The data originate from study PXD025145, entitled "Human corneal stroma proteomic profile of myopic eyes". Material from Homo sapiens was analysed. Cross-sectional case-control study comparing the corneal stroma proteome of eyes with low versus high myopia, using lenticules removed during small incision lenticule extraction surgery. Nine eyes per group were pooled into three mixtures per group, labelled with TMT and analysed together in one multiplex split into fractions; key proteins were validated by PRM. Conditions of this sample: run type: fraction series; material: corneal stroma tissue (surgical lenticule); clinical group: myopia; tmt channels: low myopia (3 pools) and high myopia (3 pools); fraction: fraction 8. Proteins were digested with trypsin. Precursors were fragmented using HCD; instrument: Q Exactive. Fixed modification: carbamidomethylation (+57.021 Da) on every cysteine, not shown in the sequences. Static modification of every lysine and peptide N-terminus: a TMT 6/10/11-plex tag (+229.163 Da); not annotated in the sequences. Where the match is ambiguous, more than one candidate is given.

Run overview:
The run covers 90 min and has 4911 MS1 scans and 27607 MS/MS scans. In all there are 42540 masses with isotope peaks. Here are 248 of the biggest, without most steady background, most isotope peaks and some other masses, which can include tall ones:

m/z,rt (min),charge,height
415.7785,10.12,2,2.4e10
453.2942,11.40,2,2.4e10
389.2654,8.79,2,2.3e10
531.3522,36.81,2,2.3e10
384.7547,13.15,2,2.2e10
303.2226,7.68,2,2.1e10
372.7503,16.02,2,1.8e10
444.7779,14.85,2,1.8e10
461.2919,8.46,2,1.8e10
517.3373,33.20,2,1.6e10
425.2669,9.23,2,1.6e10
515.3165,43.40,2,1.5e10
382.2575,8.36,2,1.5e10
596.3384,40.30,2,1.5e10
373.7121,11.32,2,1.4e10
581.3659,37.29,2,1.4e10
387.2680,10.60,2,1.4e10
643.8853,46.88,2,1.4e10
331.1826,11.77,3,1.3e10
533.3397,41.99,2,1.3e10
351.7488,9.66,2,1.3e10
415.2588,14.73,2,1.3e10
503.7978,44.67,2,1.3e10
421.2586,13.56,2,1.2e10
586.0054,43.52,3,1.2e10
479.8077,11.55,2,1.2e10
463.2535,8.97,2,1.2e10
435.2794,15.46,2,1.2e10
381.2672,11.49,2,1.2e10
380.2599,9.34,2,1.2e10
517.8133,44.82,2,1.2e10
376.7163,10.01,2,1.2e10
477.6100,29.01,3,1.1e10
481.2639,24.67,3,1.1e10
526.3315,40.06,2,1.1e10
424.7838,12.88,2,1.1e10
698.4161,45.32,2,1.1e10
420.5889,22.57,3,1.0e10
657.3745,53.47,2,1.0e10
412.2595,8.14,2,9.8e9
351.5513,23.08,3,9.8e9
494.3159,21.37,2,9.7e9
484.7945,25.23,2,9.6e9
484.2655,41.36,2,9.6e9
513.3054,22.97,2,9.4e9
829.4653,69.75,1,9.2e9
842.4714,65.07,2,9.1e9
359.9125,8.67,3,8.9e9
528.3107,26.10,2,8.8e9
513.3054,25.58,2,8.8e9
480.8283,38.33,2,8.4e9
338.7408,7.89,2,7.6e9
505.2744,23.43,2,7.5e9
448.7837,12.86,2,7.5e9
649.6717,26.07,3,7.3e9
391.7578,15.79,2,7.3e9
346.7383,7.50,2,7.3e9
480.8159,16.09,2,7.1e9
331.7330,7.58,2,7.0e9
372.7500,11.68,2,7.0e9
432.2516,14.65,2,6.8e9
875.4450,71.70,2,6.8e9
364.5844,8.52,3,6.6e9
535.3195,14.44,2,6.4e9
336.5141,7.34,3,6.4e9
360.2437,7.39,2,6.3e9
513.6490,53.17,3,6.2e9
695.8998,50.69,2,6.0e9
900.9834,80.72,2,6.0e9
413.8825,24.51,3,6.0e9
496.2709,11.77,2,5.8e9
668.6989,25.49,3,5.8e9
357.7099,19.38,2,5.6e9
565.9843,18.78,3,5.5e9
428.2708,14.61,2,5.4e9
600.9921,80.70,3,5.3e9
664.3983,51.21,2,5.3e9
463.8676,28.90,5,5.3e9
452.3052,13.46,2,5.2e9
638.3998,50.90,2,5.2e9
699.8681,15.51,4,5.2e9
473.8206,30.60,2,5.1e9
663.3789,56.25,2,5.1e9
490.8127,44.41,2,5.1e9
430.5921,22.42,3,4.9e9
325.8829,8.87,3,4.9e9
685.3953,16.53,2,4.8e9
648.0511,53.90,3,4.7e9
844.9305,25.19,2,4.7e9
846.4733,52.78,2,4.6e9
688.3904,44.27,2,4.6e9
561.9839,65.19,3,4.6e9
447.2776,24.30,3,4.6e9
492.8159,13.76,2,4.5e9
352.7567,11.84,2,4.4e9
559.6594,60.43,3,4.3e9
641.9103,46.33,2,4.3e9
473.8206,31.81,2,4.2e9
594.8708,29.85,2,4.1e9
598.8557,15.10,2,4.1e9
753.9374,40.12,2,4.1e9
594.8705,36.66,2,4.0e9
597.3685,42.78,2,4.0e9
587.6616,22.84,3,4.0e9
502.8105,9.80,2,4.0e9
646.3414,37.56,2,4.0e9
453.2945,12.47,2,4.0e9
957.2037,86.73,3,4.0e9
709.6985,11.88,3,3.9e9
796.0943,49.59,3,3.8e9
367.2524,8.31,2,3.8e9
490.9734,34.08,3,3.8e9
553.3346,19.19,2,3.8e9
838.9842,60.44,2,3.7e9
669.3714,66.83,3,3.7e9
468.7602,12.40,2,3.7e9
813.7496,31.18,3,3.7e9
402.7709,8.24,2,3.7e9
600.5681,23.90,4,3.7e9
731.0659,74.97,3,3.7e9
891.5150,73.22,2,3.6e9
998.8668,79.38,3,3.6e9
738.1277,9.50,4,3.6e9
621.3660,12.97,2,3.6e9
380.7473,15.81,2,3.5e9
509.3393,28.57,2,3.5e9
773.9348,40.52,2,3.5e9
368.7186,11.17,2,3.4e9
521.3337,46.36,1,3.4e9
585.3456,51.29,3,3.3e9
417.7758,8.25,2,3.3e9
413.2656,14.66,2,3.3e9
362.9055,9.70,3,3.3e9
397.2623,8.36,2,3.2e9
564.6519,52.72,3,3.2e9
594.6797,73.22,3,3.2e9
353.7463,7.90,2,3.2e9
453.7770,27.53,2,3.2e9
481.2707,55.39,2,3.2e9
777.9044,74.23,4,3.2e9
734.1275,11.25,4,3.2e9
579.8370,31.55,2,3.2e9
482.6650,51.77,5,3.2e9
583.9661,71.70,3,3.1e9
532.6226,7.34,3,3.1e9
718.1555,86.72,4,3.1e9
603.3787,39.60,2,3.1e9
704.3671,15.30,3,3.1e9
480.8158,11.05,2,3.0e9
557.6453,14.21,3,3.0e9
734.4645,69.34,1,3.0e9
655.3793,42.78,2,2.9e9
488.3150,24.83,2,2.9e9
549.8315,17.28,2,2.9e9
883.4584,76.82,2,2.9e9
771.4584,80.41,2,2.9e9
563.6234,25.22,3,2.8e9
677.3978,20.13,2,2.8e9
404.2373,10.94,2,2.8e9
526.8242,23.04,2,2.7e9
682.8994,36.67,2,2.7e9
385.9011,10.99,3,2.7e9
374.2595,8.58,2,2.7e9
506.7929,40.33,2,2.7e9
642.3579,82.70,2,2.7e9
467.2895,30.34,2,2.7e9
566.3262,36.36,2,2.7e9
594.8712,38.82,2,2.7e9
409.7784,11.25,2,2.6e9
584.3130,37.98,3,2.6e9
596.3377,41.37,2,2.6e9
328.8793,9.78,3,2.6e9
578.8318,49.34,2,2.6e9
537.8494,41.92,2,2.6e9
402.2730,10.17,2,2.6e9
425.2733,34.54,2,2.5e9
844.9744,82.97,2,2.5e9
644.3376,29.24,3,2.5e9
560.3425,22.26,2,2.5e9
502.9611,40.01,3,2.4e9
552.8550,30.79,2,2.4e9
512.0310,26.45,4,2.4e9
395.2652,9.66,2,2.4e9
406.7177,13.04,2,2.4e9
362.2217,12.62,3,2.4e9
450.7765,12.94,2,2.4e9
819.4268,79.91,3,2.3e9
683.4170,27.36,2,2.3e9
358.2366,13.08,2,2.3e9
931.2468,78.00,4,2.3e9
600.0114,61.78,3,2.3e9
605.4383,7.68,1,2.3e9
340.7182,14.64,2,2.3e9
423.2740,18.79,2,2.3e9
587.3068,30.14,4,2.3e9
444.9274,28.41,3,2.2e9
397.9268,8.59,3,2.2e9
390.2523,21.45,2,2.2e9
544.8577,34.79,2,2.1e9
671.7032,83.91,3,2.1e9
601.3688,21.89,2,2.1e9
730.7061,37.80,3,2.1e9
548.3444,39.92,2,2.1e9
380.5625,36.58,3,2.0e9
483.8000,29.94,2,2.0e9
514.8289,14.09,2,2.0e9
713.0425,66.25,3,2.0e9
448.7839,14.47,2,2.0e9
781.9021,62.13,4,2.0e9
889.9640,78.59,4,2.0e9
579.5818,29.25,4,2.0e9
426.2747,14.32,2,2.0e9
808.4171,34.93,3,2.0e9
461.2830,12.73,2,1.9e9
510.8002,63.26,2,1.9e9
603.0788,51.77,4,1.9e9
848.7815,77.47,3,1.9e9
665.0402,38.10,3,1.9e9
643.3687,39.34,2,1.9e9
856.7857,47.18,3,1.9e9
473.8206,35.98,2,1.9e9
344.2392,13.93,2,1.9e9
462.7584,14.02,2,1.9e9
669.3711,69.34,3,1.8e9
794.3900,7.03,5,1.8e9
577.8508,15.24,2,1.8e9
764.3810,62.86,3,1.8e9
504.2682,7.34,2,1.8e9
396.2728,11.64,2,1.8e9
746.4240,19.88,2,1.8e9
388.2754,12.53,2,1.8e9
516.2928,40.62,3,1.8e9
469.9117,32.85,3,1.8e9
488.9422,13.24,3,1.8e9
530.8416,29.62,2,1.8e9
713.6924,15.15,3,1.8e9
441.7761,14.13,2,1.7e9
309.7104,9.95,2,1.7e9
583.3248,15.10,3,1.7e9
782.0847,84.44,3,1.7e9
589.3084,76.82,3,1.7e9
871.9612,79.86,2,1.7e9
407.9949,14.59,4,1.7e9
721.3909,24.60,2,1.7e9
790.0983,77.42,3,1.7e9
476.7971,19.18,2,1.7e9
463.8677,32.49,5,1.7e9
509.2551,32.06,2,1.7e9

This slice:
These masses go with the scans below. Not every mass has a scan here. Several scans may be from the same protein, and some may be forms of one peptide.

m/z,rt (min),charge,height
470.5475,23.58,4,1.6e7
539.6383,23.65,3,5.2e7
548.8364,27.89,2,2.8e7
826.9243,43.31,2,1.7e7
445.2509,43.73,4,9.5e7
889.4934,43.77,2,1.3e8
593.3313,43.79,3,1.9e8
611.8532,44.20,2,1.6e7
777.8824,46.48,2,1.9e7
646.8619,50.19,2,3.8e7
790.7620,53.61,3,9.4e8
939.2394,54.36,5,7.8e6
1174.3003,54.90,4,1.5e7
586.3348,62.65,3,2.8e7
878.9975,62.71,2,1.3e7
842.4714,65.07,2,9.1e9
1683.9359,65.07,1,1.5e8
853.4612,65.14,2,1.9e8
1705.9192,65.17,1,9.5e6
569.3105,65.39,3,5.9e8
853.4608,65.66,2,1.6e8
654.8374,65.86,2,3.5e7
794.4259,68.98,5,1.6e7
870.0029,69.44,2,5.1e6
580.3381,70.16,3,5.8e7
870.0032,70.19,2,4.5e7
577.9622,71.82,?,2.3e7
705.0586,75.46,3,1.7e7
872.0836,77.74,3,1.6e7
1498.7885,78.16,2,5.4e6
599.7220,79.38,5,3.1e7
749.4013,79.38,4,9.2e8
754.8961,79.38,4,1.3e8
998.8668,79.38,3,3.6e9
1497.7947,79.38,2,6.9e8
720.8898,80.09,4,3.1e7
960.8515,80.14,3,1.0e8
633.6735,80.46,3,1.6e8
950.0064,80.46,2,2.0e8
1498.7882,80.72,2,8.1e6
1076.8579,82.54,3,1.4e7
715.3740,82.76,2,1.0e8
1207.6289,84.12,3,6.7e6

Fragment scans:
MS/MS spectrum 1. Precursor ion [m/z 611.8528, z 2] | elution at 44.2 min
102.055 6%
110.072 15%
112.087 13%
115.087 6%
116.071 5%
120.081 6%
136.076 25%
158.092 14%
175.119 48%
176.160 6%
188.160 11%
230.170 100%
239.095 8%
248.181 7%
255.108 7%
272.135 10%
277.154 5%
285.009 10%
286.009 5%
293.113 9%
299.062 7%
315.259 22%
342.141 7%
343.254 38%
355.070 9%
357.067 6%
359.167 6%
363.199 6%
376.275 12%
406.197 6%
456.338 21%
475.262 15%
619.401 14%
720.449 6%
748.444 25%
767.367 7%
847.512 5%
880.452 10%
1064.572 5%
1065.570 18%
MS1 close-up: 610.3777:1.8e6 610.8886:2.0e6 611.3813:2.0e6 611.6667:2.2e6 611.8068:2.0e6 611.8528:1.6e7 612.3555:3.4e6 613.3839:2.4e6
Best candidate: LIYEVSNR
P(correct): 0.99
From: Immunoglobulin kappa variable 2D-29 (IGKV2D-29, A0A075B6S2) (or a close relative)
Fragment ions: 102.055 = imm. E, 112.087 = imm. R-NH3, 136.076 = imm. Y, 158.092 = y1-NH3, 175.119 = y1, 230.170 = intact tag, 272.135 = y2-NH3, 277.154 = internal IY, 293.113 = internal YE, 315.259 = a1, 343.254 = b1, 359.167 = y3-NH3, 406.197 = internal IYE, 456.338 = b2, 475.262 = y4, 619.401 = b3, 720.449 = a4, 748.444 = b4, 767.367 = y6, 847.512 = b5, 880.452 = y7

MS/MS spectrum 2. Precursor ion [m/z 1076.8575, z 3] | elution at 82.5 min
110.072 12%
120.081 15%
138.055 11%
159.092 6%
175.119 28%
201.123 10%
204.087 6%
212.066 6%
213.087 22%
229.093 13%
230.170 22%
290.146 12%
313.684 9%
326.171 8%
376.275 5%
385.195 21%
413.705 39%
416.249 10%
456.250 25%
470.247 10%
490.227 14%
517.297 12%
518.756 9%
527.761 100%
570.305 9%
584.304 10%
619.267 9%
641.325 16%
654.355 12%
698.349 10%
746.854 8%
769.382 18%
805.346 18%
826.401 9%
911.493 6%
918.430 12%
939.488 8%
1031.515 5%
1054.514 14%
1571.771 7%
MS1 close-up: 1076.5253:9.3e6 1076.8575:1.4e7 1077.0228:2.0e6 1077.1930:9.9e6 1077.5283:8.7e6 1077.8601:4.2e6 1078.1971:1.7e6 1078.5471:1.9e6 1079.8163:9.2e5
Best candidate: WTHDGIDINNNFPDLNTLLWEAEDR via the M+1 peak
P(correct): 0.95
From: Inactive carboxypeptidase-like protein X2 (CPXM2, Q8N436)
Fragment ions: 110.072 = imm. H, 120.081 = imm. F, 159.092 = imm. W, 175.119 = y1, 213.087 = internal PD, 229.093 = internal NN, 230.170 = intact tag, 290.146 = y2, 326.171 = internal PDL, 385.195 = b4 2+, 413.705 = b5 2+, 416.249 = b1, 470.247 = b6 2+, 490.227 = y4, 517.297 = b2, 518.756 = b7-H2O 2+, 527.761 = b7 2+, 584.304 = b8 2+, 619.267 = y5, 641.325 = b9 2+, 654.355 = b3, 698.349 = b10 2+, 746.854 = b11-NH3 2+, 769.382 = b4, 805.346 = y6, 826.401 = b5, 911.493 = a6, 918.430 = y7, 939.488 = b6, 1031.515 = y8, 1054.514 = b7, 1571.771 = y13

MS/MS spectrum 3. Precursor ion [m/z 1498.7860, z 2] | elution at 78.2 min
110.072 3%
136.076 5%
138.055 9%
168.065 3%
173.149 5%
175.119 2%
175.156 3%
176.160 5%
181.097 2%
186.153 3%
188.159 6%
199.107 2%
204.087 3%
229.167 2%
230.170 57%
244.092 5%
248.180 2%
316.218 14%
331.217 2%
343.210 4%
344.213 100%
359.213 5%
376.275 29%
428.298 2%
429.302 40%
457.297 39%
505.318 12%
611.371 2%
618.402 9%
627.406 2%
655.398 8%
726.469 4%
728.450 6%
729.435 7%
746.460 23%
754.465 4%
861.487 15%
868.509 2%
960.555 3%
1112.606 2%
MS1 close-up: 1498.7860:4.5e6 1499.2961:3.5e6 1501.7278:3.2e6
Best candidate: NIPTVNENLENYYLEVN[Deamidated]QLEK via the M+1 peak
P(correct): 0.85
Could also be: anything else (0.15)
From: Lumican (LUM, P51884)
Fragment ions: 136.076 = imm. Y, 181.097 = internal PT-H2O, 199.107 = internal PT, 230.170 = intact tag, 244.092 = internal NE, 316.218 = a1, 344.213 = b1, 376.275 = y1, 429.302 = a2, 457.297 = b2, 505.318 = y2, 618.402 = y3, 627.406 = a4, 655.398 = b4, 726.469 = a5, 728.450 = y4-H2O, 729.435 = y4-NH3, 746.460 = y4, 754.465 = b5, 861.487 = y5, 868.509 = b6, 960.555 = y6

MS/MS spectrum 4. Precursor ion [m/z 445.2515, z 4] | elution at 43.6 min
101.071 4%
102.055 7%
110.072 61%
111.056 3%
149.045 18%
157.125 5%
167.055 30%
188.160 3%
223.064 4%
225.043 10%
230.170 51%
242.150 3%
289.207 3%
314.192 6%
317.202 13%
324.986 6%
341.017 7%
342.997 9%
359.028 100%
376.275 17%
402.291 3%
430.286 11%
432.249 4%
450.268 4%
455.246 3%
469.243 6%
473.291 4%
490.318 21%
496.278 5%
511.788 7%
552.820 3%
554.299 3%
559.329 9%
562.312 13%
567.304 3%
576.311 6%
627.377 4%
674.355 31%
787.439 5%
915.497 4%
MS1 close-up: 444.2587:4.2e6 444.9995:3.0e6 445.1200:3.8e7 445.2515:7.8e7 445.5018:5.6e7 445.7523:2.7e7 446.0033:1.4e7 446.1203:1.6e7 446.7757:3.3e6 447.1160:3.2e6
Best candidate: no confident match

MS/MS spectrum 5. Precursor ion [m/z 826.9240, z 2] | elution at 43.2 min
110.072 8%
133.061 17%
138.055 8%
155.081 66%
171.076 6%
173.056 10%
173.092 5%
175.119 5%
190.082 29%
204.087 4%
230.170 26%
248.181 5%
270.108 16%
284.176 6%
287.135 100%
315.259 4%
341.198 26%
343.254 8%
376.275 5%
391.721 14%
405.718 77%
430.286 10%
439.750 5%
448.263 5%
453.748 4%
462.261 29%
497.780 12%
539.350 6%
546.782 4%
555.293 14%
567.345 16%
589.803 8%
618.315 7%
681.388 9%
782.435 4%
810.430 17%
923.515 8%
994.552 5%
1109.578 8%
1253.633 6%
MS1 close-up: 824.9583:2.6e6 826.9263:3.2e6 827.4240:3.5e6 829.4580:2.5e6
Best candidate: LSHNELADSGIPGN
P(correct): 0.99
From: Lumican (LUM, P51884)
Fragment ions: 110.072 = imm. H, 133.061 = y1, 155.081 = internal PG, 173.056 = y2-NH3, 190.082 = y2, 230.170 = intact tag, 270.108 = y3-NH3, 287.135 = y3, 315.259 = a1, 343.254 = b1, 430.286 = b2, 497.780 = b7 2+, 539.350 = a3, 546.782 = b8-NH3 2+, 555.293 = b8 2+, 567.345 = b3, 589.803 = b9-H2O 2+, 618.315 = b10-H2O 2+, 681.388 = b4, 782.435 = a5, 810.430 = b5, 923.515 = b6, 994.552 = b7, 1109.578 = b8, 1253.633 = b10

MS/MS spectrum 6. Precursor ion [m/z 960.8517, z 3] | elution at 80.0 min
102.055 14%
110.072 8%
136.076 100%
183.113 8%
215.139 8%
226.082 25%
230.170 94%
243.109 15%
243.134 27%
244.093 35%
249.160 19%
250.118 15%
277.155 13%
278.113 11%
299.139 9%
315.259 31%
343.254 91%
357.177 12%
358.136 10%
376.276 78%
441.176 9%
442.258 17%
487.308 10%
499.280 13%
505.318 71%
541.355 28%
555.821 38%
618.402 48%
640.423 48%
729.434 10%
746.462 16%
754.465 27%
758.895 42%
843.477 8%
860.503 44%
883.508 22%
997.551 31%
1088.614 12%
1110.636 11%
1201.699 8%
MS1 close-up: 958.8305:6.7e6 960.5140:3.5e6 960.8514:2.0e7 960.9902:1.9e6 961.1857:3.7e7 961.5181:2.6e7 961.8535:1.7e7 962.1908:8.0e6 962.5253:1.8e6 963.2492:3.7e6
Best candidate: IPTVNENLENYYLEVNQLEK
P(correct): 0.99
From: Lumican (LUM, P51884)
Fragment ions: 102.055 = imm. E, 136.076 = imm. Y, 215.139 = internal LE-CO, 226.082 = internal NE-H2O, 230.170 = intact tag, 243.109 = internal NQ, 243.134 = internal LE, 244.093 = internal NE, 249.160 = internal YL-CO, 250.118 = internal NY-CO, 277.155 = internal YL, 278.113 = internal NY, 315.259 = a1, 343.254 = b1, 357.177 = internal ENL, 358.136 = internal NEN, 376.276 = y1, 441.176 = internal NYY, 487.308 = y2-H2O, 505.318 = y2, 541.355 = b3, 618.402 = y3, 640.423 = b4, 729.434 = y4-NH3, 746.462 = y4, 754.465 = b5, 843.477 = y5-NH3, 860.503 = y5, 883.508 = b6, 997.551 = b7, 1088.614 = y7, 1110.636 = b8, 1201.699 = y8

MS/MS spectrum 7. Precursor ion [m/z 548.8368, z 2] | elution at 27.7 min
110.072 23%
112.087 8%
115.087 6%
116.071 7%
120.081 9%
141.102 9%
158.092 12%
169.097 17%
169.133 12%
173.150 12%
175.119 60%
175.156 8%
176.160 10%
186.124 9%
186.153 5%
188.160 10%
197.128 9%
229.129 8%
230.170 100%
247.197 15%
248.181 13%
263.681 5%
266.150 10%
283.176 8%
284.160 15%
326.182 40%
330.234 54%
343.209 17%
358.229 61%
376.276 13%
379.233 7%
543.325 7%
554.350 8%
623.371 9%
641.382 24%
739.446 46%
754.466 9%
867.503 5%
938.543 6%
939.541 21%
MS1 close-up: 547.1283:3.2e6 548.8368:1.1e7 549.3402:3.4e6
Best candidate: QPVSLPAR
P(correct): 0.95
From: Inactive carboxypeptidase-like protein X2 (CPXM2, Q8N436)
Fragment ions: 112.087 = imm. R-NH3, 141.102 = internal PA-CO, 158.092 = y1-NH3, 169.097 = internal PA, 169.133 = internal PV-CO, 175.119 = y1, 197.128 = internal PV, 229.129 = y2-NH3, 230.170 = intact tag, 266.150 = internal PVS-H2O, 284.160 = internal PVS, 326.182 = y3-NH3, 330.234 = a1, 343.209 = y3, 358.229 = b1, 543.325 = y5, 554.350 = b3, 623.371 = b4-H2O, 641.382 = b4, 739.446 = y7, 754.466 = b5

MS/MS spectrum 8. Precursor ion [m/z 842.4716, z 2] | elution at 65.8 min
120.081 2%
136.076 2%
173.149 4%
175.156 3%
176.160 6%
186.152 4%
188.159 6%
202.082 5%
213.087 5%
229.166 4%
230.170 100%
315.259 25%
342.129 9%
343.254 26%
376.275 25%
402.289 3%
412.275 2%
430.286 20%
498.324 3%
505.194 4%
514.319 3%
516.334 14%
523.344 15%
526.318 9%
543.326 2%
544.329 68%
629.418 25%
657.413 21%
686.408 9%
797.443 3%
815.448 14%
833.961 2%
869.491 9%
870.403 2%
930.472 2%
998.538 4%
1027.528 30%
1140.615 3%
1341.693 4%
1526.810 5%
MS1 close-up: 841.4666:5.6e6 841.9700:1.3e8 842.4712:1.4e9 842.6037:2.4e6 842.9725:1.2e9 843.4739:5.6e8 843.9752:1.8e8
Best candidate: ISNIPDEYFK
P(correct): 0.99
From: Lumican (LUM, P51884)
Fragment ions: 120.081 = imm. F, 136.076 = imm. Y, 202.082 = internal SN, 213.087 = internal PD, 230.170 = intact tag, 315.259 = a1, 342.129 = internal PDE, 343.254 = b1, 376.275 = y1, 402.289 = a2, 412.275 = b2-H2O, 430.286 = b2, 505.194 = internal PDEY, 516.334 = a3, 523.344 = y2, 526.318 = b3-H2O, 544.329 = b3, 629.418 = a4, 657.413 = b4, 686.408 = y3, 797.443 = y4-H2O, 815.448 = y4, 833.961 = precursor-NH3 2+, 869.491 = b6, 930.472 = y5, 998.538 = b7, 1027.528 = y6, 1140.615 = y7, 1341.693 = y9

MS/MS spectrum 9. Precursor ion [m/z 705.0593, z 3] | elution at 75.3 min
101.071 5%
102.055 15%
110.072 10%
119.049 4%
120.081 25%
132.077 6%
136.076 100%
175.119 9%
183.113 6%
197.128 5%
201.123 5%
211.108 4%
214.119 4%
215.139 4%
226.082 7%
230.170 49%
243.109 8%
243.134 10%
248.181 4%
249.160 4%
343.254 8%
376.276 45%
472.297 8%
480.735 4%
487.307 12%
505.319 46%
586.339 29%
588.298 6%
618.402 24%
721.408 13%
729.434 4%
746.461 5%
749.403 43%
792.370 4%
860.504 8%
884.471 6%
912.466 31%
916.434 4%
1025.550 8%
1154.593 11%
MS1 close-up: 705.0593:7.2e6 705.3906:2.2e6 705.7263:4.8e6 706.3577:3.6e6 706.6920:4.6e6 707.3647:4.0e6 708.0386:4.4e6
Compared with scan 6, the neutral mass is about 767.38 Da lighter. Recurring here: scan 6's b1, y1, y2, y3, y4 and y5.
Best candidate: LENYYLEVNQLEK
P(correct): 0.99
From: Lumican (LUM, P51884)
Fragment ions: 101.071 = imm. Q, 102.055 = imm. E, 136.076 = imm. Y, 214.119 = internal VN, 215.139 = internal LE-CO, 230.170 = intact tag, 243.109 = internal NQ, 243.134 = internal LE, 343.254 = b1, 376.276 = y1, 472.297 = b2, 487.307 = y2-H2O, 505.319 = y2, 586.339 = b3, 618.402 = y3, 721.408 = a4, 729.434 = y4-NH3, 746.461 = y4, 749.403 = b4, 860.504 = y5, 884.471 = a5, 912.466 = b5, 1025.550 = b6, 1154.593 = b7

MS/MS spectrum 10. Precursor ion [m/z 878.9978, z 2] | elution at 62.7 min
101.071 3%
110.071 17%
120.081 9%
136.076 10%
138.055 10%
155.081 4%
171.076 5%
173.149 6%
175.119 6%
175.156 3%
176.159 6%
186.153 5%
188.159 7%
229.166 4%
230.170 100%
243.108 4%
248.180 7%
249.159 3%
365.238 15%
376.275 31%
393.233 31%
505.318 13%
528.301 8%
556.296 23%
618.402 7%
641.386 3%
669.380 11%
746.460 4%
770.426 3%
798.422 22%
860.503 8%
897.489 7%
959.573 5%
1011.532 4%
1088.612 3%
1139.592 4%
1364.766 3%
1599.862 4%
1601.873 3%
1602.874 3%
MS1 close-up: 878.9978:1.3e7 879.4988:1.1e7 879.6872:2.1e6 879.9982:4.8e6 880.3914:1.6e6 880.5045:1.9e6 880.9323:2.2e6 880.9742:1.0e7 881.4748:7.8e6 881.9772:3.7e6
Against scan 9, this peptide measures about 356.18 Da lighter. Shared peaks include that scan's y1, y2, y3, y4 and y5. Moved by the same mass: that scan's b4 to 393.233 (b1 here), b5 to 556.296 (b2 here), b6 to 669.380 (b3 here), b7 to 798.422 (b4 here).
Best candidate: YYLEVNQLEK
P(correct): 0.99
From: Lumican (LUM, P51884)
Fragment ions: 101.071 = imm. Q, 136.076 = imm. Y, 230.170 = intact tag, 243.108 = internal NQ, 365.238 = a1, 376.275 = y1, 393.233 = b1, 505.318 = y2, 528.301 = a2, 556.296 = b2, 618.402 = y3, 641.386 = a3, 669.380 = b3, 746.460 = y4, 770.426 = a4, 798.422 = b4, 860.503 = y5, 897.489 = b5, 959.573 = y6, 1011.532 = b6, 1088.612 = y7, 1139.592 = b7, 1364.766 = y9

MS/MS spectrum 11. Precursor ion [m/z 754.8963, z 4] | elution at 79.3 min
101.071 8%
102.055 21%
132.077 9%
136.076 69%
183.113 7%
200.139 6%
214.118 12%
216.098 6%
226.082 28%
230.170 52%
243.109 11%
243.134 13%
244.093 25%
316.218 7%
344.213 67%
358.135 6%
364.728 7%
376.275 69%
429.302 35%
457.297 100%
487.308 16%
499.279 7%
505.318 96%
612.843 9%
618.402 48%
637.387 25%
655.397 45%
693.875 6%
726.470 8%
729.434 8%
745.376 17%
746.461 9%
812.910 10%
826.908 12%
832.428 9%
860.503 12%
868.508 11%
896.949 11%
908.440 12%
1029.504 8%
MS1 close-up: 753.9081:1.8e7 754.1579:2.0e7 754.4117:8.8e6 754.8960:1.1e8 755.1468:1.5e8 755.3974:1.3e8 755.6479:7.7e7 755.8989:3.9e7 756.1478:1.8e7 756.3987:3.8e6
Best candidate: no peptide assigned

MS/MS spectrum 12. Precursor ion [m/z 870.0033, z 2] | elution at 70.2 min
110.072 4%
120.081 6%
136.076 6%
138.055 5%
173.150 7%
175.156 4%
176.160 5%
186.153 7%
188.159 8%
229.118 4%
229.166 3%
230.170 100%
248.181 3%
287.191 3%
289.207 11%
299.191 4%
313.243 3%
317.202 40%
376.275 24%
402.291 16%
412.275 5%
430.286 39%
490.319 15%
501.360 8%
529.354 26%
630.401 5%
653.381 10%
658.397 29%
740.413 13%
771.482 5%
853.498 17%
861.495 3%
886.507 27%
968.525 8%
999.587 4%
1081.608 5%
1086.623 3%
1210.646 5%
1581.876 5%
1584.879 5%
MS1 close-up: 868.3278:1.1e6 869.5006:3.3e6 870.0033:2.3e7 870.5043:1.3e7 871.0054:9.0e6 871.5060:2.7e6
Best candidate: SLVELDLSYNK
P(correct): 0.99
From: Lumican (LUM, P51884)
Fragment ions: 136.076 = imm. Y, 229.118 = internal VE, 230.170 = intact tag, 289.207 = a1, 317.202 = b1, 376.275 = y1, 402.291 = a2, 412.275 = b2-H2O, 430.286 = b2, 490.319 = y2, 501.360 = a3, 529.354 = b3, 630.401 = a4, 653.381 = y3, 658.397 = b4, 740.413 = y4, 771.482 = b5, 853.498 = y5, 861.495 = precursor-NH3 2+, 886.507 = b6, 968.525 = y6, 999.587 = b7, 1081.608 = y7, 1086.623 = b8, 1210.646 = y8

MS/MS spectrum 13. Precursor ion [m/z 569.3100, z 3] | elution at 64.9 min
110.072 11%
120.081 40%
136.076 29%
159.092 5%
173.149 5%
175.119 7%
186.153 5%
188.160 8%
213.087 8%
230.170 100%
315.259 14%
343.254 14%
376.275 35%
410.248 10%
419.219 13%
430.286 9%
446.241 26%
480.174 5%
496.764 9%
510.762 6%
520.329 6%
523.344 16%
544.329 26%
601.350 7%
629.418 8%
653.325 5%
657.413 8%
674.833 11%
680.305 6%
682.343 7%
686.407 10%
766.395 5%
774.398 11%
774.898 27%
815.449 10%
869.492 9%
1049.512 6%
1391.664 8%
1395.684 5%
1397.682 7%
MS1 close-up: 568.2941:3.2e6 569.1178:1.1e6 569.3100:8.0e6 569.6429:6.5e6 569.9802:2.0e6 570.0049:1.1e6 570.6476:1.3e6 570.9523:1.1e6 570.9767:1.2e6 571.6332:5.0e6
Compared with scan 8, the neutral mass is about 21.98 Da heavier. The peaks in common include scan 8's b1, b2, b3, b4, b6, y1, y2 and y3. Moved by the same mass: that scan's y6 to 1049.512.
Best candidate: ISNIPDEYFK with a sodium ion in place of a proton (+21.982 Da) (unlocalised)
P(correct): 0.90
From: Lumican (LUM, P51884)
Fragment ions: 120.081 = imm. F, 136.076 = imm. Y, 213.087 = internal PD, 230.170 = intact tag, 315.259 = a1, 343.254 = b1, 376.275 = y1, 419.219 = y4 2+, 430.286 = b2, 523.344 = y2, 544.329 = b3, 629.418 = a4, 657.413 = b4, 682.343 = y9 2+, 686.407 = y3, 869.492 = b6, 1049.512 = y6

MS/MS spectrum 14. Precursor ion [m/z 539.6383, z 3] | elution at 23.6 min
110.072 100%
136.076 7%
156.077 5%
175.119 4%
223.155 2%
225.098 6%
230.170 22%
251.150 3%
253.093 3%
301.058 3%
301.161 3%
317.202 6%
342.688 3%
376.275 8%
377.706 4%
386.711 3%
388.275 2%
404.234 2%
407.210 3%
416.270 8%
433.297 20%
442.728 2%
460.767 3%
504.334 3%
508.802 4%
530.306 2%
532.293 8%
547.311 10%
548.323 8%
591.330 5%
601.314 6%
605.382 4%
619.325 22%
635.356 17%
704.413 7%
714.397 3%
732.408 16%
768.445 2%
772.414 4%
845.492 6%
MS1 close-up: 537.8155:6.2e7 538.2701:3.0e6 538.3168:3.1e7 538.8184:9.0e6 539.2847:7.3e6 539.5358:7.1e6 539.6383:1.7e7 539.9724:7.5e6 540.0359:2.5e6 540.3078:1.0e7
Best candidate: SSQSLLHSDGK
P(correct): 0.99
From: Immunoglobulin kappa variable 2D-29 (IGKV2D-29, A0A075B6S2) (or a close relative)
Fragment ions: 110.072 = imm. H, 223.155 = internal LH-CO, 225.098 = internal HS, 230.170 = intact tag, 251.150 = internal LH, 317.202 = b1, 376.275 = y1, 377.706 = y5-H2O 2+, 386.711 = y5 2+, 404.234 = b2, 416.270 = y2-NH3, 433.297 = y2, 532.293 = b3, 548.323 = y3, 591.330 = a4, 601.314 = b4-H2O, 619.325 = b4, 635.356 = y4, 704.413 = a5, 714.397 = b5-H2O, 732.408 = b5, 772.414 = y5, 845.492 = b6

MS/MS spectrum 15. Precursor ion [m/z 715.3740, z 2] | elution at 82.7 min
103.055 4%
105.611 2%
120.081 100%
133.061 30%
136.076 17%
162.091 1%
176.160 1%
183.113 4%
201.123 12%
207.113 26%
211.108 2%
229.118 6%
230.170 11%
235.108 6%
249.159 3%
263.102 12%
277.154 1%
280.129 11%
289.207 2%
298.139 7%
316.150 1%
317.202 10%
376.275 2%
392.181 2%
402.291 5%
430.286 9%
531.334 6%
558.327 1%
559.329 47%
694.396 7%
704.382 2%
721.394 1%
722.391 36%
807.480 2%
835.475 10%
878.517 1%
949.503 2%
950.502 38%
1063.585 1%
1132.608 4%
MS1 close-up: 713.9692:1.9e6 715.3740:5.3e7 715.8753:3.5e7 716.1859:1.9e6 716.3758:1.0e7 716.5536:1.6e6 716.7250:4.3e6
Best candidate: SLEYLDLSFN
P(correct): 0.99
From: Lumican (LUM, P51884)
Fragment ions: 120.081 = imm. F, 133.061 = y1, 136.076 = imm. Y, 183.113 = internal LS-H2O, 201.123 = internal LS, 207.113 = internal SF-CO, 229.118 = internal LD, 230.170 = intact tag, 235.108 = internal SF, 249.159 = internal YL-CO, 263.102 = y2-NH3, 277.154 = internal YL, 280.129 = y2, 289.207 = a1, 298.139 = internal DLS-H2O, 316.150 = internal DLS, 317.202 = b1, 392.181 = internal YLD, 402.291 = a2, 430.286 = b2, 531.334 = a3, 559.329 = b3, 694.396 = a4, 704.382 = b4-H2O, 722.391 = b4, 807.480 = a5, 835.475 = b5, 950.502 = b6, 1063.585 = b7, 1132.608 = b8-H2O

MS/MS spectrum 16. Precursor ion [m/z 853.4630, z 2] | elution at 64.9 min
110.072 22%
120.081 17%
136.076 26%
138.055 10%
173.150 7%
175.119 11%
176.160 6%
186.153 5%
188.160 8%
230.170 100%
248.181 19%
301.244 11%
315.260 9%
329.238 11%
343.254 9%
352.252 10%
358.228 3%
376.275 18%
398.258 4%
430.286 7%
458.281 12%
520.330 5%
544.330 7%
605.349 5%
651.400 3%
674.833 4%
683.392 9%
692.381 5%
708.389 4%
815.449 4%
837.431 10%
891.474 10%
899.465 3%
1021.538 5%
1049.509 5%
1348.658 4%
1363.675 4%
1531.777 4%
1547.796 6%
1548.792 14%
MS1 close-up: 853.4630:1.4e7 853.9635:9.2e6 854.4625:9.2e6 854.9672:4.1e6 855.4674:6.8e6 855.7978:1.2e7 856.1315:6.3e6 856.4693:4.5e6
The same neutral mass as scan 13, in a different charge state and at about the same time. A modification may sit on another residue here, which would move the fragments between the two sites. Recurring here: that scan's b1, b2, b3, y1 and y6.
Best candidate: ISNIPDEYFK with a sodium ion in place of a proton (+21.982 Da); the site is not settled
P(correct): 0.90
From: Lumican (LUM, P51884)
Fragment ions: 120.081 = imm. F, 136.076 = imm. Y, 230.170 = intact tag, 315.260 = a1, 343.254 = b1, 376.275 = y1, 430.286 = b2, 544.330 = b3, 815.449 = y4, 891.474 = b6, 1049.509 = y6, 1363.675 = y9

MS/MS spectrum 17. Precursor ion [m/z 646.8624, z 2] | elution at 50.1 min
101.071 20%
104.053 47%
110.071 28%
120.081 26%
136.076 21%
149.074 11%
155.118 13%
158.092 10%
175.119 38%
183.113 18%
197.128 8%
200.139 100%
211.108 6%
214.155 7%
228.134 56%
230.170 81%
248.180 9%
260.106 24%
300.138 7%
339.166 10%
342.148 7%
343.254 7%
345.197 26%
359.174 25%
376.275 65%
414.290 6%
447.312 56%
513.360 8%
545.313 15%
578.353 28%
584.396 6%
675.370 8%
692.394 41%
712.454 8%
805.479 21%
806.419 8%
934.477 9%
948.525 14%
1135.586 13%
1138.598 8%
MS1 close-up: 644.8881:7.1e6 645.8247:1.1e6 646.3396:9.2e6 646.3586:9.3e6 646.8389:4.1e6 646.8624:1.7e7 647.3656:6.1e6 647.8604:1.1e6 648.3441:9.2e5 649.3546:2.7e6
Best candidate: DLSFNQIAR
P(correct): 0.99
From: Lumican (LUM, P51884)
Fragment ions: 101.071 = imm. Q, 120.081 = imm. F, 158.092 = y1-NH3, 175.119 = y1, 230.170 = intact tag, 345.197 = b1, 545.313 = b3, 806.419 = b5, 934.477 = b6, 948.525 = y8

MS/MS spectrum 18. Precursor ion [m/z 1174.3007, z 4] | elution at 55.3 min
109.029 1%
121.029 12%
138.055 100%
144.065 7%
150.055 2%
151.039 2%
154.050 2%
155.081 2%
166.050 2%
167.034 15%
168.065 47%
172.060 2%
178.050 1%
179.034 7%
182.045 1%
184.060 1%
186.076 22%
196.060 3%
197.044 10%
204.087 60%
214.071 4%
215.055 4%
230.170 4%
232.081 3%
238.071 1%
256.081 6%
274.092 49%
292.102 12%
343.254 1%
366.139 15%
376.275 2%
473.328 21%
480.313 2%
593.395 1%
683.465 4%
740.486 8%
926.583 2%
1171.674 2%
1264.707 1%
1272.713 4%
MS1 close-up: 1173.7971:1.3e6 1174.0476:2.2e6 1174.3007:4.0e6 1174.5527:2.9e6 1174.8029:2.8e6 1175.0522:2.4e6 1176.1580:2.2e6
Best candidate: unknown

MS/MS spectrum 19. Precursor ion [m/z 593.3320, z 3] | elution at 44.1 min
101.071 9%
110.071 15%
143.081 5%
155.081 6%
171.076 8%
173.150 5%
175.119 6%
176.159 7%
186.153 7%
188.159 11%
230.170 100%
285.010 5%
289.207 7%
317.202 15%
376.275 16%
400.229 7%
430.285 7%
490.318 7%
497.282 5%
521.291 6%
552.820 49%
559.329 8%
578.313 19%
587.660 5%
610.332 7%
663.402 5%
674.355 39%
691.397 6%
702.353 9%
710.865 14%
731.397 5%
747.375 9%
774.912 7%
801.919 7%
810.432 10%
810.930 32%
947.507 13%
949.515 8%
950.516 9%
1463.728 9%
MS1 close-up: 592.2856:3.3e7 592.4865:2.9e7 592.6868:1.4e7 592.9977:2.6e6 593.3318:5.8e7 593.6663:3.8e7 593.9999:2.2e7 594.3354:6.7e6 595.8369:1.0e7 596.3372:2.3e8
Best candidate: no peptide assigned

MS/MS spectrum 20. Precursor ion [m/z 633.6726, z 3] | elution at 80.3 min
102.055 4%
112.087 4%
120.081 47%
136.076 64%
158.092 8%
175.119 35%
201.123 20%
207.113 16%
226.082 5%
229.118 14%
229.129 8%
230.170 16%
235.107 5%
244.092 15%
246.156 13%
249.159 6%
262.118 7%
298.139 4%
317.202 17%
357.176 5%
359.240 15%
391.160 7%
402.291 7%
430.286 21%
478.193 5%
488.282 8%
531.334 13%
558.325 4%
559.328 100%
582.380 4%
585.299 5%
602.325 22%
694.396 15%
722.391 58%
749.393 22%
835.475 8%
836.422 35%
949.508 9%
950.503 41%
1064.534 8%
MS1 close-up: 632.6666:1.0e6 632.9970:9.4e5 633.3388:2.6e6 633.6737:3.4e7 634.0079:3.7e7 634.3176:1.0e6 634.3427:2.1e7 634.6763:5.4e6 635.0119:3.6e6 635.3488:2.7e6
Relative to scan 15, the neutral mass is about 469.26 Da heavier. The peaks in common include scan 15's b1, b2, b3, b4, b5 and b6. Shifted by that mass: scan 15's y1 to 602.325 (y5 here), y2 to 749.393 (y6 here).
Best candidate: SLEYLDLSFNQ[Deamidated]IAR
P(correct): 0.98
From: Lumican (LUM, P51884)
Fragment ions: 102.055 = imm. E, 112.087 = imm. R-NH3, 120.081 = imm. F, 136.076 = imm. Y, 158.092 = y1-NH3, 175.119 = y1, 201.123 = internal LS, 207.113 = internal SF-CO, 229.118 = internal LD, 229.129 = y2-NH3, 230.170 = intact tag, 235.107 = internal SF, 244.092 = internal NQ[Deamidated], 246.156 = y2, 262.118 = internal FN, 317.202 = b1, 357.176 = internal NQ[Deamidated]I, 359.240 = y3, 391.160 = internal FNQ[Deamidated], 402.291 = a2, 430.286 = b2, 478.193 = internal SFNQ[Deamidated], 488.282 = y4, 531.334 = a3, 559.328 = b3, 585.299 = y5-NH3, 602.325 = y5, 694.396 = a4, 722.391 = b4, 749.393 = y6, 835.475 = b5, 836.422 = y7, 949.508 = y8, 950.503 = b6, 1064.534 = y9

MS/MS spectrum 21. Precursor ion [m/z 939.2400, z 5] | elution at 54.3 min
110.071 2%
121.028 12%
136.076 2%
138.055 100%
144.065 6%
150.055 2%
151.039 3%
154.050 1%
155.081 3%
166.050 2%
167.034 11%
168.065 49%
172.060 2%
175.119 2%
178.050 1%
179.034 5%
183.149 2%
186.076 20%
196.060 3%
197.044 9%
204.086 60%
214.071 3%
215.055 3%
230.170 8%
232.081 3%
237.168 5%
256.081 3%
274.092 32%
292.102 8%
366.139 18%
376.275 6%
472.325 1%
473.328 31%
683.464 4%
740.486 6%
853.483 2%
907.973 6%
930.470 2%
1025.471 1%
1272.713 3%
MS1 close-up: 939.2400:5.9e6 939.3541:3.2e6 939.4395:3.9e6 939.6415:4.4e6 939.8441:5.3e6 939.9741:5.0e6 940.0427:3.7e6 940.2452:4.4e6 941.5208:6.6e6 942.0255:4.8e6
Best candidate: not identified

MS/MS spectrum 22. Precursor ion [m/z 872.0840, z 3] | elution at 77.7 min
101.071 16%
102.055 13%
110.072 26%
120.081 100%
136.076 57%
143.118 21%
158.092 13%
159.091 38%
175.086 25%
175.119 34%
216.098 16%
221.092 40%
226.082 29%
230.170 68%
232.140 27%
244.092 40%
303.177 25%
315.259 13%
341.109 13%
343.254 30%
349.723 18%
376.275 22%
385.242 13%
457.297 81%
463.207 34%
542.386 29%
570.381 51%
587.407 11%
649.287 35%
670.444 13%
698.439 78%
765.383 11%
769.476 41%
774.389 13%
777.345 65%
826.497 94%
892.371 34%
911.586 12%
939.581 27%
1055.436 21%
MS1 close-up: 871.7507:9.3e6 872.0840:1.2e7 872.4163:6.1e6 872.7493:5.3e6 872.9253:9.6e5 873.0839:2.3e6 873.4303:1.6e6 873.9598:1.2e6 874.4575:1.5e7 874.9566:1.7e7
Best candidate: LNIQAGINENDFYDGAWCAGR via the M+1 peak
P(correct): 0.98
From: Inactive carboxypeptidase-like protein X2 (CPXM2, Q8N436)
Fragment ions: 101.071 = imm. Q, 102.055 = imm. E, 120.081 = imm. F, 136.076 = imm. Y, 158.092 = y1-NH3, 159.091 = imm. W, 175.119 = y1, 216.098 = internal NE-CO, 226.082 = internal NE-H2O, 230.170 = intact tag, 232.140 = y2, 244.092 = internal NE, 303.177 = y3, 315.259 = a1, 343.254 = b1, 457.297 = b2, 463.207 = y4, 542.386 = a3, 570.381 = b3, 649.287 = y5, 670.444 = a4, 698.439 = b4, 769.476 = b5, 777.345 = y7, 826.497 = b6, 892.371 = y8, 911.586 = a7, 939.581 = b7, 1055.436 = y9

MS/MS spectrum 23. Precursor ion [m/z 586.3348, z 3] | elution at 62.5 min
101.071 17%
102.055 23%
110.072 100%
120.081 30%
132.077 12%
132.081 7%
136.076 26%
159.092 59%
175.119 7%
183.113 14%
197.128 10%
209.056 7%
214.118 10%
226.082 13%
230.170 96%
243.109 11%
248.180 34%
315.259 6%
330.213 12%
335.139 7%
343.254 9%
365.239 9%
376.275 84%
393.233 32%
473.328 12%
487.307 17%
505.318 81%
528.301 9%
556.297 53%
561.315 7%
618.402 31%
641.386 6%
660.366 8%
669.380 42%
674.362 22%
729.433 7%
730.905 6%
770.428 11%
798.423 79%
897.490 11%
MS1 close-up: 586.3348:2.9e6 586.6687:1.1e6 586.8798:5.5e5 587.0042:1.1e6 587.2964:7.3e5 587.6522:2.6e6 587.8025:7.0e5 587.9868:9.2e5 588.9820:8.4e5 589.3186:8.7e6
Same neutral mass as scan 10, at another charge and at about the same time. The peaks in common include that scan's b1, b2, b3, b4, b5, y1, y2 and y3.
Best candidate: YYLEVNQLEK
P(correct): 0.99
From: Lumican (LUM, P51884)
Fragment ions: 101.071 = imm. Q, 102.055 = imm. E, 136.076 = imm. Y, 214.118 = internal VN, 230.170 = intact tag, 243.109 = internal NQ, 365.239 = a1, 376.275 = y1, 393.233 = b1, 487.307 = y2-H2O, 505.318 = y2, 528.301 = a2, 556.297 = b2, 618.402 = y3, 641.386 = a3, 669.380 = b3, 729.433 = y4-NH3, 770.428 = a4, 798.423 = b4, 897.490 = b5

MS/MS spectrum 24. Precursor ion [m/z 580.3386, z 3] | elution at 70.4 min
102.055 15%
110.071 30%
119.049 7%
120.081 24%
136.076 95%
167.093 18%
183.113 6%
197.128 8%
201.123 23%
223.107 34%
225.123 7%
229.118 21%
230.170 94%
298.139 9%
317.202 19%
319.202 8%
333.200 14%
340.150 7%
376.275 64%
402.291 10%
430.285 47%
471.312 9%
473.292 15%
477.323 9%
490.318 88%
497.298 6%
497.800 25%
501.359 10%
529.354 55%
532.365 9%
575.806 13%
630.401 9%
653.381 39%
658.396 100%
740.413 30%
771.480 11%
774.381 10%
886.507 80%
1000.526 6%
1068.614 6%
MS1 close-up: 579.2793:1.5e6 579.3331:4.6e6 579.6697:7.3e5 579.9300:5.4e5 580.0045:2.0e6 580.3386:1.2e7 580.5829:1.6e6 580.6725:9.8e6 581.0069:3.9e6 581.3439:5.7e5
Same neutral mass as scan 12, at another charge and at about the same time. Shared peaks include scan 12's b3, b4, b5, b6, y1, y2, y3 and y4.
Best candidate: SLVELDLSYNK
P(correct): 0.99
From: Lumican (LUM, P51884)
Fragment ions: 102.055 = imm. E, 136.076 = imm. Y, 183.113 = internal LS-H2O, 201.123 = internal LS, 229.118 = internal VE, 230.170 = intact tag, 317.202 = b1, 376.275 = y1, 402.291 = a2, 430.285 = b2, 473.292 = y2-NH3, 490.318 = y2, 501.359 = a3, 529.354 = b3, 630.401 = a4, 653.381 = y3, 658.396 = b4, 740.413 = y4, 771.480 = b5, 886.507 = b6, 1068.614 = b8-H2O

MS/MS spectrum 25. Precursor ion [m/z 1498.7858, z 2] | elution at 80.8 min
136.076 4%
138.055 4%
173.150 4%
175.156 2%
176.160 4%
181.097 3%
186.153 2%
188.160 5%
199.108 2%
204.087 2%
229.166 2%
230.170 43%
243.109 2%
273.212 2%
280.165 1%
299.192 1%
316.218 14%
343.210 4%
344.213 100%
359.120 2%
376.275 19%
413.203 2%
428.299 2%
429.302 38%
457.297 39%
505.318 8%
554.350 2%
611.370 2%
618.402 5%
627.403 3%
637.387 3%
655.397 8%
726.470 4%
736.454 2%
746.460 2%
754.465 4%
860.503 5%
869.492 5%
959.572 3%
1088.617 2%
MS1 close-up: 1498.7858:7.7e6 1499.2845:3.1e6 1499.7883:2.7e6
Best candidate: NIPTVN[Deamidated]ENLENYYLEVNQLEK via the M+1 peak
P(correct): 0.85
Could also be: anything else (0.15)
From: Lumican (LUM, P51884)
Fragment ions: 136.076 = imm. Y, 181.097 = internal PT-H2O, 199.108 = internal PT, 230.170 = intact tag, 243.109 = internal NQ, 316.218 = a1, 344.213 = b1, 359.120 = internal N[Deamidated]EN, 376.275 = y1, 413.203 = internal PTVN[Deamidated], 429.302 = a2, 457.297 = b2, 505.318 = y2, 554.350 = b3, 618.402 = y3, 627.403 = a4, 637.387 = b4-H2O, 655.397 = b4, 726.470 = a5, 736.454 = b5-H2O, 746.460 = y4, 754.465 = b5, 860.503 = y5, 869.492 = b6, 959.572 = y6, 1088.617 = y7

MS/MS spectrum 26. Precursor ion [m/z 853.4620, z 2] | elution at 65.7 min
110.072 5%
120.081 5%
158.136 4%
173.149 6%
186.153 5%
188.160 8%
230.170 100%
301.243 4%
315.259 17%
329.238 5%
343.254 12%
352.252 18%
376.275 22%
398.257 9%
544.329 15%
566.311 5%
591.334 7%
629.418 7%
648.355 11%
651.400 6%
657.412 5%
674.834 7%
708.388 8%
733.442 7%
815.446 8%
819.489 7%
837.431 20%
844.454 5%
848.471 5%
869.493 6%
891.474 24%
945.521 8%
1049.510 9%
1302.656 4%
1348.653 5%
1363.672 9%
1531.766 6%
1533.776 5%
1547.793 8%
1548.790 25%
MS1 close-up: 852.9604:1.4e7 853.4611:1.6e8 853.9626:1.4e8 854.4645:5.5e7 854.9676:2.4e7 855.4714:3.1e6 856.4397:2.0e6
Same neutral mass as scan 13, in a different charge state. A modification may sit on another residue here, which would move the fragments between the two sites. Shared peaks include that scan's b1, b3, b4, y1 and y6.
Best candidate: ISNIPDEYFK with a sodium ion in place of a proton (+21.982 Da) (unlocalised)
P(correct): 0.90
From: Lumican (LUM, P51884)
Fragment ions: 120.081 = imm. F, 230.170 = intact tag, 315.259 = a1, 343.254 = b1, 376.275 = y1, 544.329 = b3, 629.418 = a4, 657.412 = b4, 815.446 = y4, 844.454 = precursor-H2O 2+, 891.474 = b6, 1049.510 = y6, 1363.672 = y9

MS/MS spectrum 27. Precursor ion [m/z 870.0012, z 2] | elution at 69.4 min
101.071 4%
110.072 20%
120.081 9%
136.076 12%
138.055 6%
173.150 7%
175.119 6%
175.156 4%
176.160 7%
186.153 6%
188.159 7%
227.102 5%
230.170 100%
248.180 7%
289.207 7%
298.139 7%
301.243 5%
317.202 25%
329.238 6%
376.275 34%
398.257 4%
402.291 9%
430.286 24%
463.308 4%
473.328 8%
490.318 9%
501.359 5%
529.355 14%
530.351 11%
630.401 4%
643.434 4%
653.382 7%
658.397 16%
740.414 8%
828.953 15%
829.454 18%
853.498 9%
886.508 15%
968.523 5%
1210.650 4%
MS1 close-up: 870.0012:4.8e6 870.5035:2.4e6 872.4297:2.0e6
The same precursor as scan 12. Shared peaks include that scan's b6, y1, y2, y3, y4, y5, y6 and y8.
Best candidate: SLVELDLSYNK
P(correct): 0.99
From: Lumican (LUM, P51884)
Fragment ions: 136.076 = imm. Y, 230.170 = intact tag, 289.207 = a1, 317.202 = b1, 376.275 = y1, 402.291 = a2, 430.286 = b2, 490.318 = y2, 501.359 = a3, 529.355 = b3, 630.401 = a4, 653.382 = y3, 658.397 = b4, 740.414 = y4, 853.498 = y5, 886.508 = b6, 968.523 = y6, 1210.650 = y8

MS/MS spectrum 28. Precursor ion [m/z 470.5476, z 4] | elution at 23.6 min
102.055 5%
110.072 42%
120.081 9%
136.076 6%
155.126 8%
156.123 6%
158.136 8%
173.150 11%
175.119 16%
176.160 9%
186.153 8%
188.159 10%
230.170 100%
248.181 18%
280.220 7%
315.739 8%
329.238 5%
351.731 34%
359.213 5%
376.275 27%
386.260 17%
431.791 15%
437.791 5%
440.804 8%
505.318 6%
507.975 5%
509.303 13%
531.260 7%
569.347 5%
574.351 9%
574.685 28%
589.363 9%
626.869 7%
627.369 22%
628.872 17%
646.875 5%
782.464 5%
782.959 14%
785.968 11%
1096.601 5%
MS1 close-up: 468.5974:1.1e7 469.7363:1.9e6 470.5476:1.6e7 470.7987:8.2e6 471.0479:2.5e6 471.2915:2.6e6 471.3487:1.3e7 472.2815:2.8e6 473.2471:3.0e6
Best candidate: KDSLDKEK
P(correct): 0.99
From: Ceruloplasmin (CP, P00450)
Fragment ions: 102.055 = imm. E, 230.170 = intact tag, 351.731 = b2 2+, 376.275 = y1, 431.791 = y3 2+, 505.318 = y2, 509.303 = b5 2+, 589.363 = y6 2+, 646.875 = y7 2+

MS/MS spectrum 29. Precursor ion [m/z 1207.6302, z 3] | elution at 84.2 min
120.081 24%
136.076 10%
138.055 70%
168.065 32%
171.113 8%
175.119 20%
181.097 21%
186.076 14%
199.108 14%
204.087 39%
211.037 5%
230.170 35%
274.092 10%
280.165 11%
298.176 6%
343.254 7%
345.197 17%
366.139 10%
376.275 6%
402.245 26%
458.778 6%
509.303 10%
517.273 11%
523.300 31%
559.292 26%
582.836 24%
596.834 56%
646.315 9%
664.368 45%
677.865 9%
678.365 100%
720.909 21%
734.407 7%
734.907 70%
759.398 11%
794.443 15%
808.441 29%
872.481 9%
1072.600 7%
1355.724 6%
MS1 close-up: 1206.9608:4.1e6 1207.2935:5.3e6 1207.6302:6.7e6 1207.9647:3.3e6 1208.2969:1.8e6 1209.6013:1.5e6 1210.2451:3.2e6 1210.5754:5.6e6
Best candidate: DVDKEFYLFPTVFDENESLLLEDNIR via the M+2 peak
P(correct): 0.98
From: Ceruloplasmin (CP, P00450)
Fragment ions: 120.081 = imm. F, 136.076 = imm. Y, 171.113 = internal PT-CO, 175.119 = y1, 181.097 = internal PT-H2O, 199.108 = internal PT, 230.170 = intact tag, 280.165 = internal PTV-H2O, 298.176 = internal PTV, 345.197 = b1, 402.245 = y3, 458.778 = b4 2+, 517.273 = y4, 523.300 = b5 2+, 559.292 = b3, 596.834 = b6 2+, 646.315 = y5, 678.365 = b7 2+, 734.907 = b8 2+, 759.398 = y6, 808.441 = b9 2+, 872.481 = y7, 1072.600 = y9, 1355.724 = b7

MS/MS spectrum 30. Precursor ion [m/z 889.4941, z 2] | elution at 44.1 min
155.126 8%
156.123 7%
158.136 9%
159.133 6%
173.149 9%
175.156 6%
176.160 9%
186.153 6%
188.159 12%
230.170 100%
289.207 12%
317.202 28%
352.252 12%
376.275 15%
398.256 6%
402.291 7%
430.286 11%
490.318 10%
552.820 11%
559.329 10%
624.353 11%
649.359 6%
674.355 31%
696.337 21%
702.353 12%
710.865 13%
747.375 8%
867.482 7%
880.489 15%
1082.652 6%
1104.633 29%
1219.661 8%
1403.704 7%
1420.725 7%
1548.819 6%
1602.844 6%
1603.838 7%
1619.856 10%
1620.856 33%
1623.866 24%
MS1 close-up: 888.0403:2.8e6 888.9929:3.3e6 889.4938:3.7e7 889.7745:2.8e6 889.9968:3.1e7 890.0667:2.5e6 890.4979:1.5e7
Best candidate: unassigned

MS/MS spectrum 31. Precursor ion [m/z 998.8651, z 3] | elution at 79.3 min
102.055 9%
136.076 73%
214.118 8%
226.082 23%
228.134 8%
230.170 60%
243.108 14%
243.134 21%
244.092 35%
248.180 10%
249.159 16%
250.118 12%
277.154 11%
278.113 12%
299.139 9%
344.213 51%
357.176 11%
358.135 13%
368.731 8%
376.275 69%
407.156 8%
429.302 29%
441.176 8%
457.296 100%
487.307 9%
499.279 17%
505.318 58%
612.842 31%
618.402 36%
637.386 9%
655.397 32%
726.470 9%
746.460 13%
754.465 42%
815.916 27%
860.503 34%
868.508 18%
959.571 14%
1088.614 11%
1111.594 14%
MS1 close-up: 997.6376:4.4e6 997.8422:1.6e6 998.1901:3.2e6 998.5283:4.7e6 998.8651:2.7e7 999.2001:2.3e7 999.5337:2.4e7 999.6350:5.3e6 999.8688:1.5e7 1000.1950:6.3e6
Relative to scan 6, the neutral mass is about 114.04 Da heavier. Shared peaks include that scan's y1, y2, y3, y4, y5 and y7. Shifted by that mass: that scan's b1 to 457.296 (b2 here), b3 to 655.397 (b4 here), b4 to 754.465 (b5 here), b5 to 868.508 (b6 here), b7 to 1111.594 (b8 here).
Best candidate: NIPTVNENLENYYLEVNQLEK
P(correct): 0.99
From: Lumican (LUM, P51884)
Fragment ions: 102.055 = imm. E, 136.076 = imm. Y, 214.118 = internal VN, 226.082 = internal NE-H2O, 228.134 = internal NL, 230.170 = intact tag, 243.108 = internal NQ, 243.134 = internal LE, 244.092 = internal NE, 249.159 = internal YL-CO, 250.118 = internal NY-CO, 277.154 = internal YL, 278.113 = internal NY, 344.213 = b1, 357.176 = internal ENL, 358.135 = internal NEN, 376.275 = y1, 407.156 = internal ENY, 429.302 = a2, 441.176 = internal NYY, 457.296 = b2, 487.307 = y2-H2O, 505.318 = y2, 618.402 = y3, 637.386 = b4-H2O, 655.397 = b4, 726.470 = a5, 746.460 = y4, 754.465 = b5, 860.503 = y5, 868.508 = b6, 959.571 = y6, 1088.614 = y7, 1111.594 = b8

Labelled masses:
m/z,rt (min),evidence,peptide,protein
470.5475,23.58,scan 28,KDSLDKEK,CP
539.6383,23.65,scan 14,SSQSLLHSDGK,IGKV2D-29 (or a close relative)
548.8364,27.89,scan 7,QPVSLPAR,CPXM2
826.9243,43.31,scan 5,LSHNELADSGIPGN,LUM
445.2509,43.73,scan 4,unassigned,-
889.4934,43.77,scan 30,unassigned,-
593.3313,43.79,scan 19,unassigned,-
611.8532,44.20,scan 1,LIYEVSNR,IGKV2D-29 (or a close relative)
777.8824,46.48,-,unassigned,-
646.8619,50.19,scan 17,DLSFNQIAR,LUM
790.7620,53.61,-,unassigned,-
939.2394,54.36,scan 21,unassigned,-
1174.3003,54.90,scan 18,unassigned,-
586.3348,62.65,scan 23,YYLEVNQLEK,LUM
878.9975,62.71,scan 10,YYLEVNQLEK,LUM
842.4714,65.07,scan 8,ISNIPDEYFK,LUM
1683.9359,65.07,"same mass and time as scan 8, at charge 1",ISNIPDEYFK,LUM
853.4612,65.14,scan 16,ISNIPDEYFK with a sodium ion in place of a proton (+21.982 Da) (unlocalised),LUM
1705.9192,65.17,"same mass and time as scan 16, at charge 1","ISNIPDEYFK plus a sodium ion in place of a proton (+21.982 Da), site not determined",LUM
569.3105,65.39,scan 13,ISNIPDEYFK with a sodium ion in place of a proton (+21.982 Da) (unlocalised),LUM
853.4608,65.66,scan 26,"ISNIPDEYFK and a sodium ion in place of a proton (+21.982 Da), position not fixed by the fragments",LUM
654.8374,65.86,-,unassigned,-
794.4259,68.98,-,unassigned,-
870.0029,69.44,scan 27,SLVELDLSYNK,LUM
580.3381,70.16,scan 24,SLVELDLSYNK,LUM
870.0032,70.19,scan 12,SLVELDLSYNK,LUM
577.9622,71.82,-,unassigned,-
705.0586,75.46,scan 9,LENYYLEVNQLEK,LUM
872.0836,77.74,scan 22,LNIQAGINENDFYDGAWCAGR via the M+1 peak,CPXM2
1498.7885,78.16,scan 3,NIPTVNENLENYYLEVN[Deamidated]QLEK via the M+1 peak,LUM
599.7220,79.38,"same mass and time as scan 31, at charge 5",NIPTVNENLENYYLEVNQLEK,LUM
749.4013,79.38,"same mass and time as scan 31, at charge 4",NIPTVNENLENYYLEVNQLEK,LUM
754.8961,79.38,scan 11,unassigned,-
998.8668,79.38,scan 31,NIPTVNENLENYYLEVNQLEK,LUM
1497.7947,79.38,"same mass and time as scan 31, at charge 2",NIPTVNENLENYYLEVNQLEK,LUM
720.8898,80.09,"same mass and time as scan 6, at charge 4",IPTVNENLENYYLEVNQLEK,LUM
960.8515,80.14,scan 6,IPTVNENLENYYLEVNQLEK,LUM
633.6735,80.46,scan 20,SLEYLDLSFNQ[Deamidated]IAR,LUM
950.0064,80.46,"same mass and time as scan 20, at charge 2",SLEYLDLSFNQ[Deamidated]IAR,LUM
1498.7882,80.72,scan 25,NIPTVN[Deamidated]ENLENYYLEVNQLEK via the M+1 peak,LUM
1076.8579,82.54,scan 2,WTHDGIDINNNFPDLNTLLWEAEDR via the M+1 peak,CPXM2
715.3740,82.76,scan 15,SLEYLDLSFN,LUM
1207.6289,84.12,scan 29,DVDKEFYLFPTVFDENESLLLEDNIR via the M+2 peak,CP

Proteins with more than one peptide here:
- Scans 1 and 14: 2 peptides of Immunoglobulin kappa variable 2D-29 (IGKV2D-29, A0A075B6S2). These scans cover residues 45-55 and 72-79 of its 120 residues. Each could also come from a close relative.
- Scans 2, 7 and 22: 3 peptides of Inactive carboxypeptidase-like protein X2 (CPXM2, Q8N436). These scans cover residues 168-188, 445-469 and 736-743 of its 756 residues.
- Scans 3, 5, 6, 8, 9, 10, 12, 13, 15, 16, 17, 20, 23, 24, 25, 26, 27 and 31: 10 peptides of Lumican (LUM, P51884). These scans cover residues 185-198, 217-226, 236-249, 255-265 and 268-288 of its 338 residues.
- Scans 28 and 29: 2 peptides of Ceruloplasmin (CP, P00450). These scans cover residues 202-209 and 573-598 of its 1065 residues.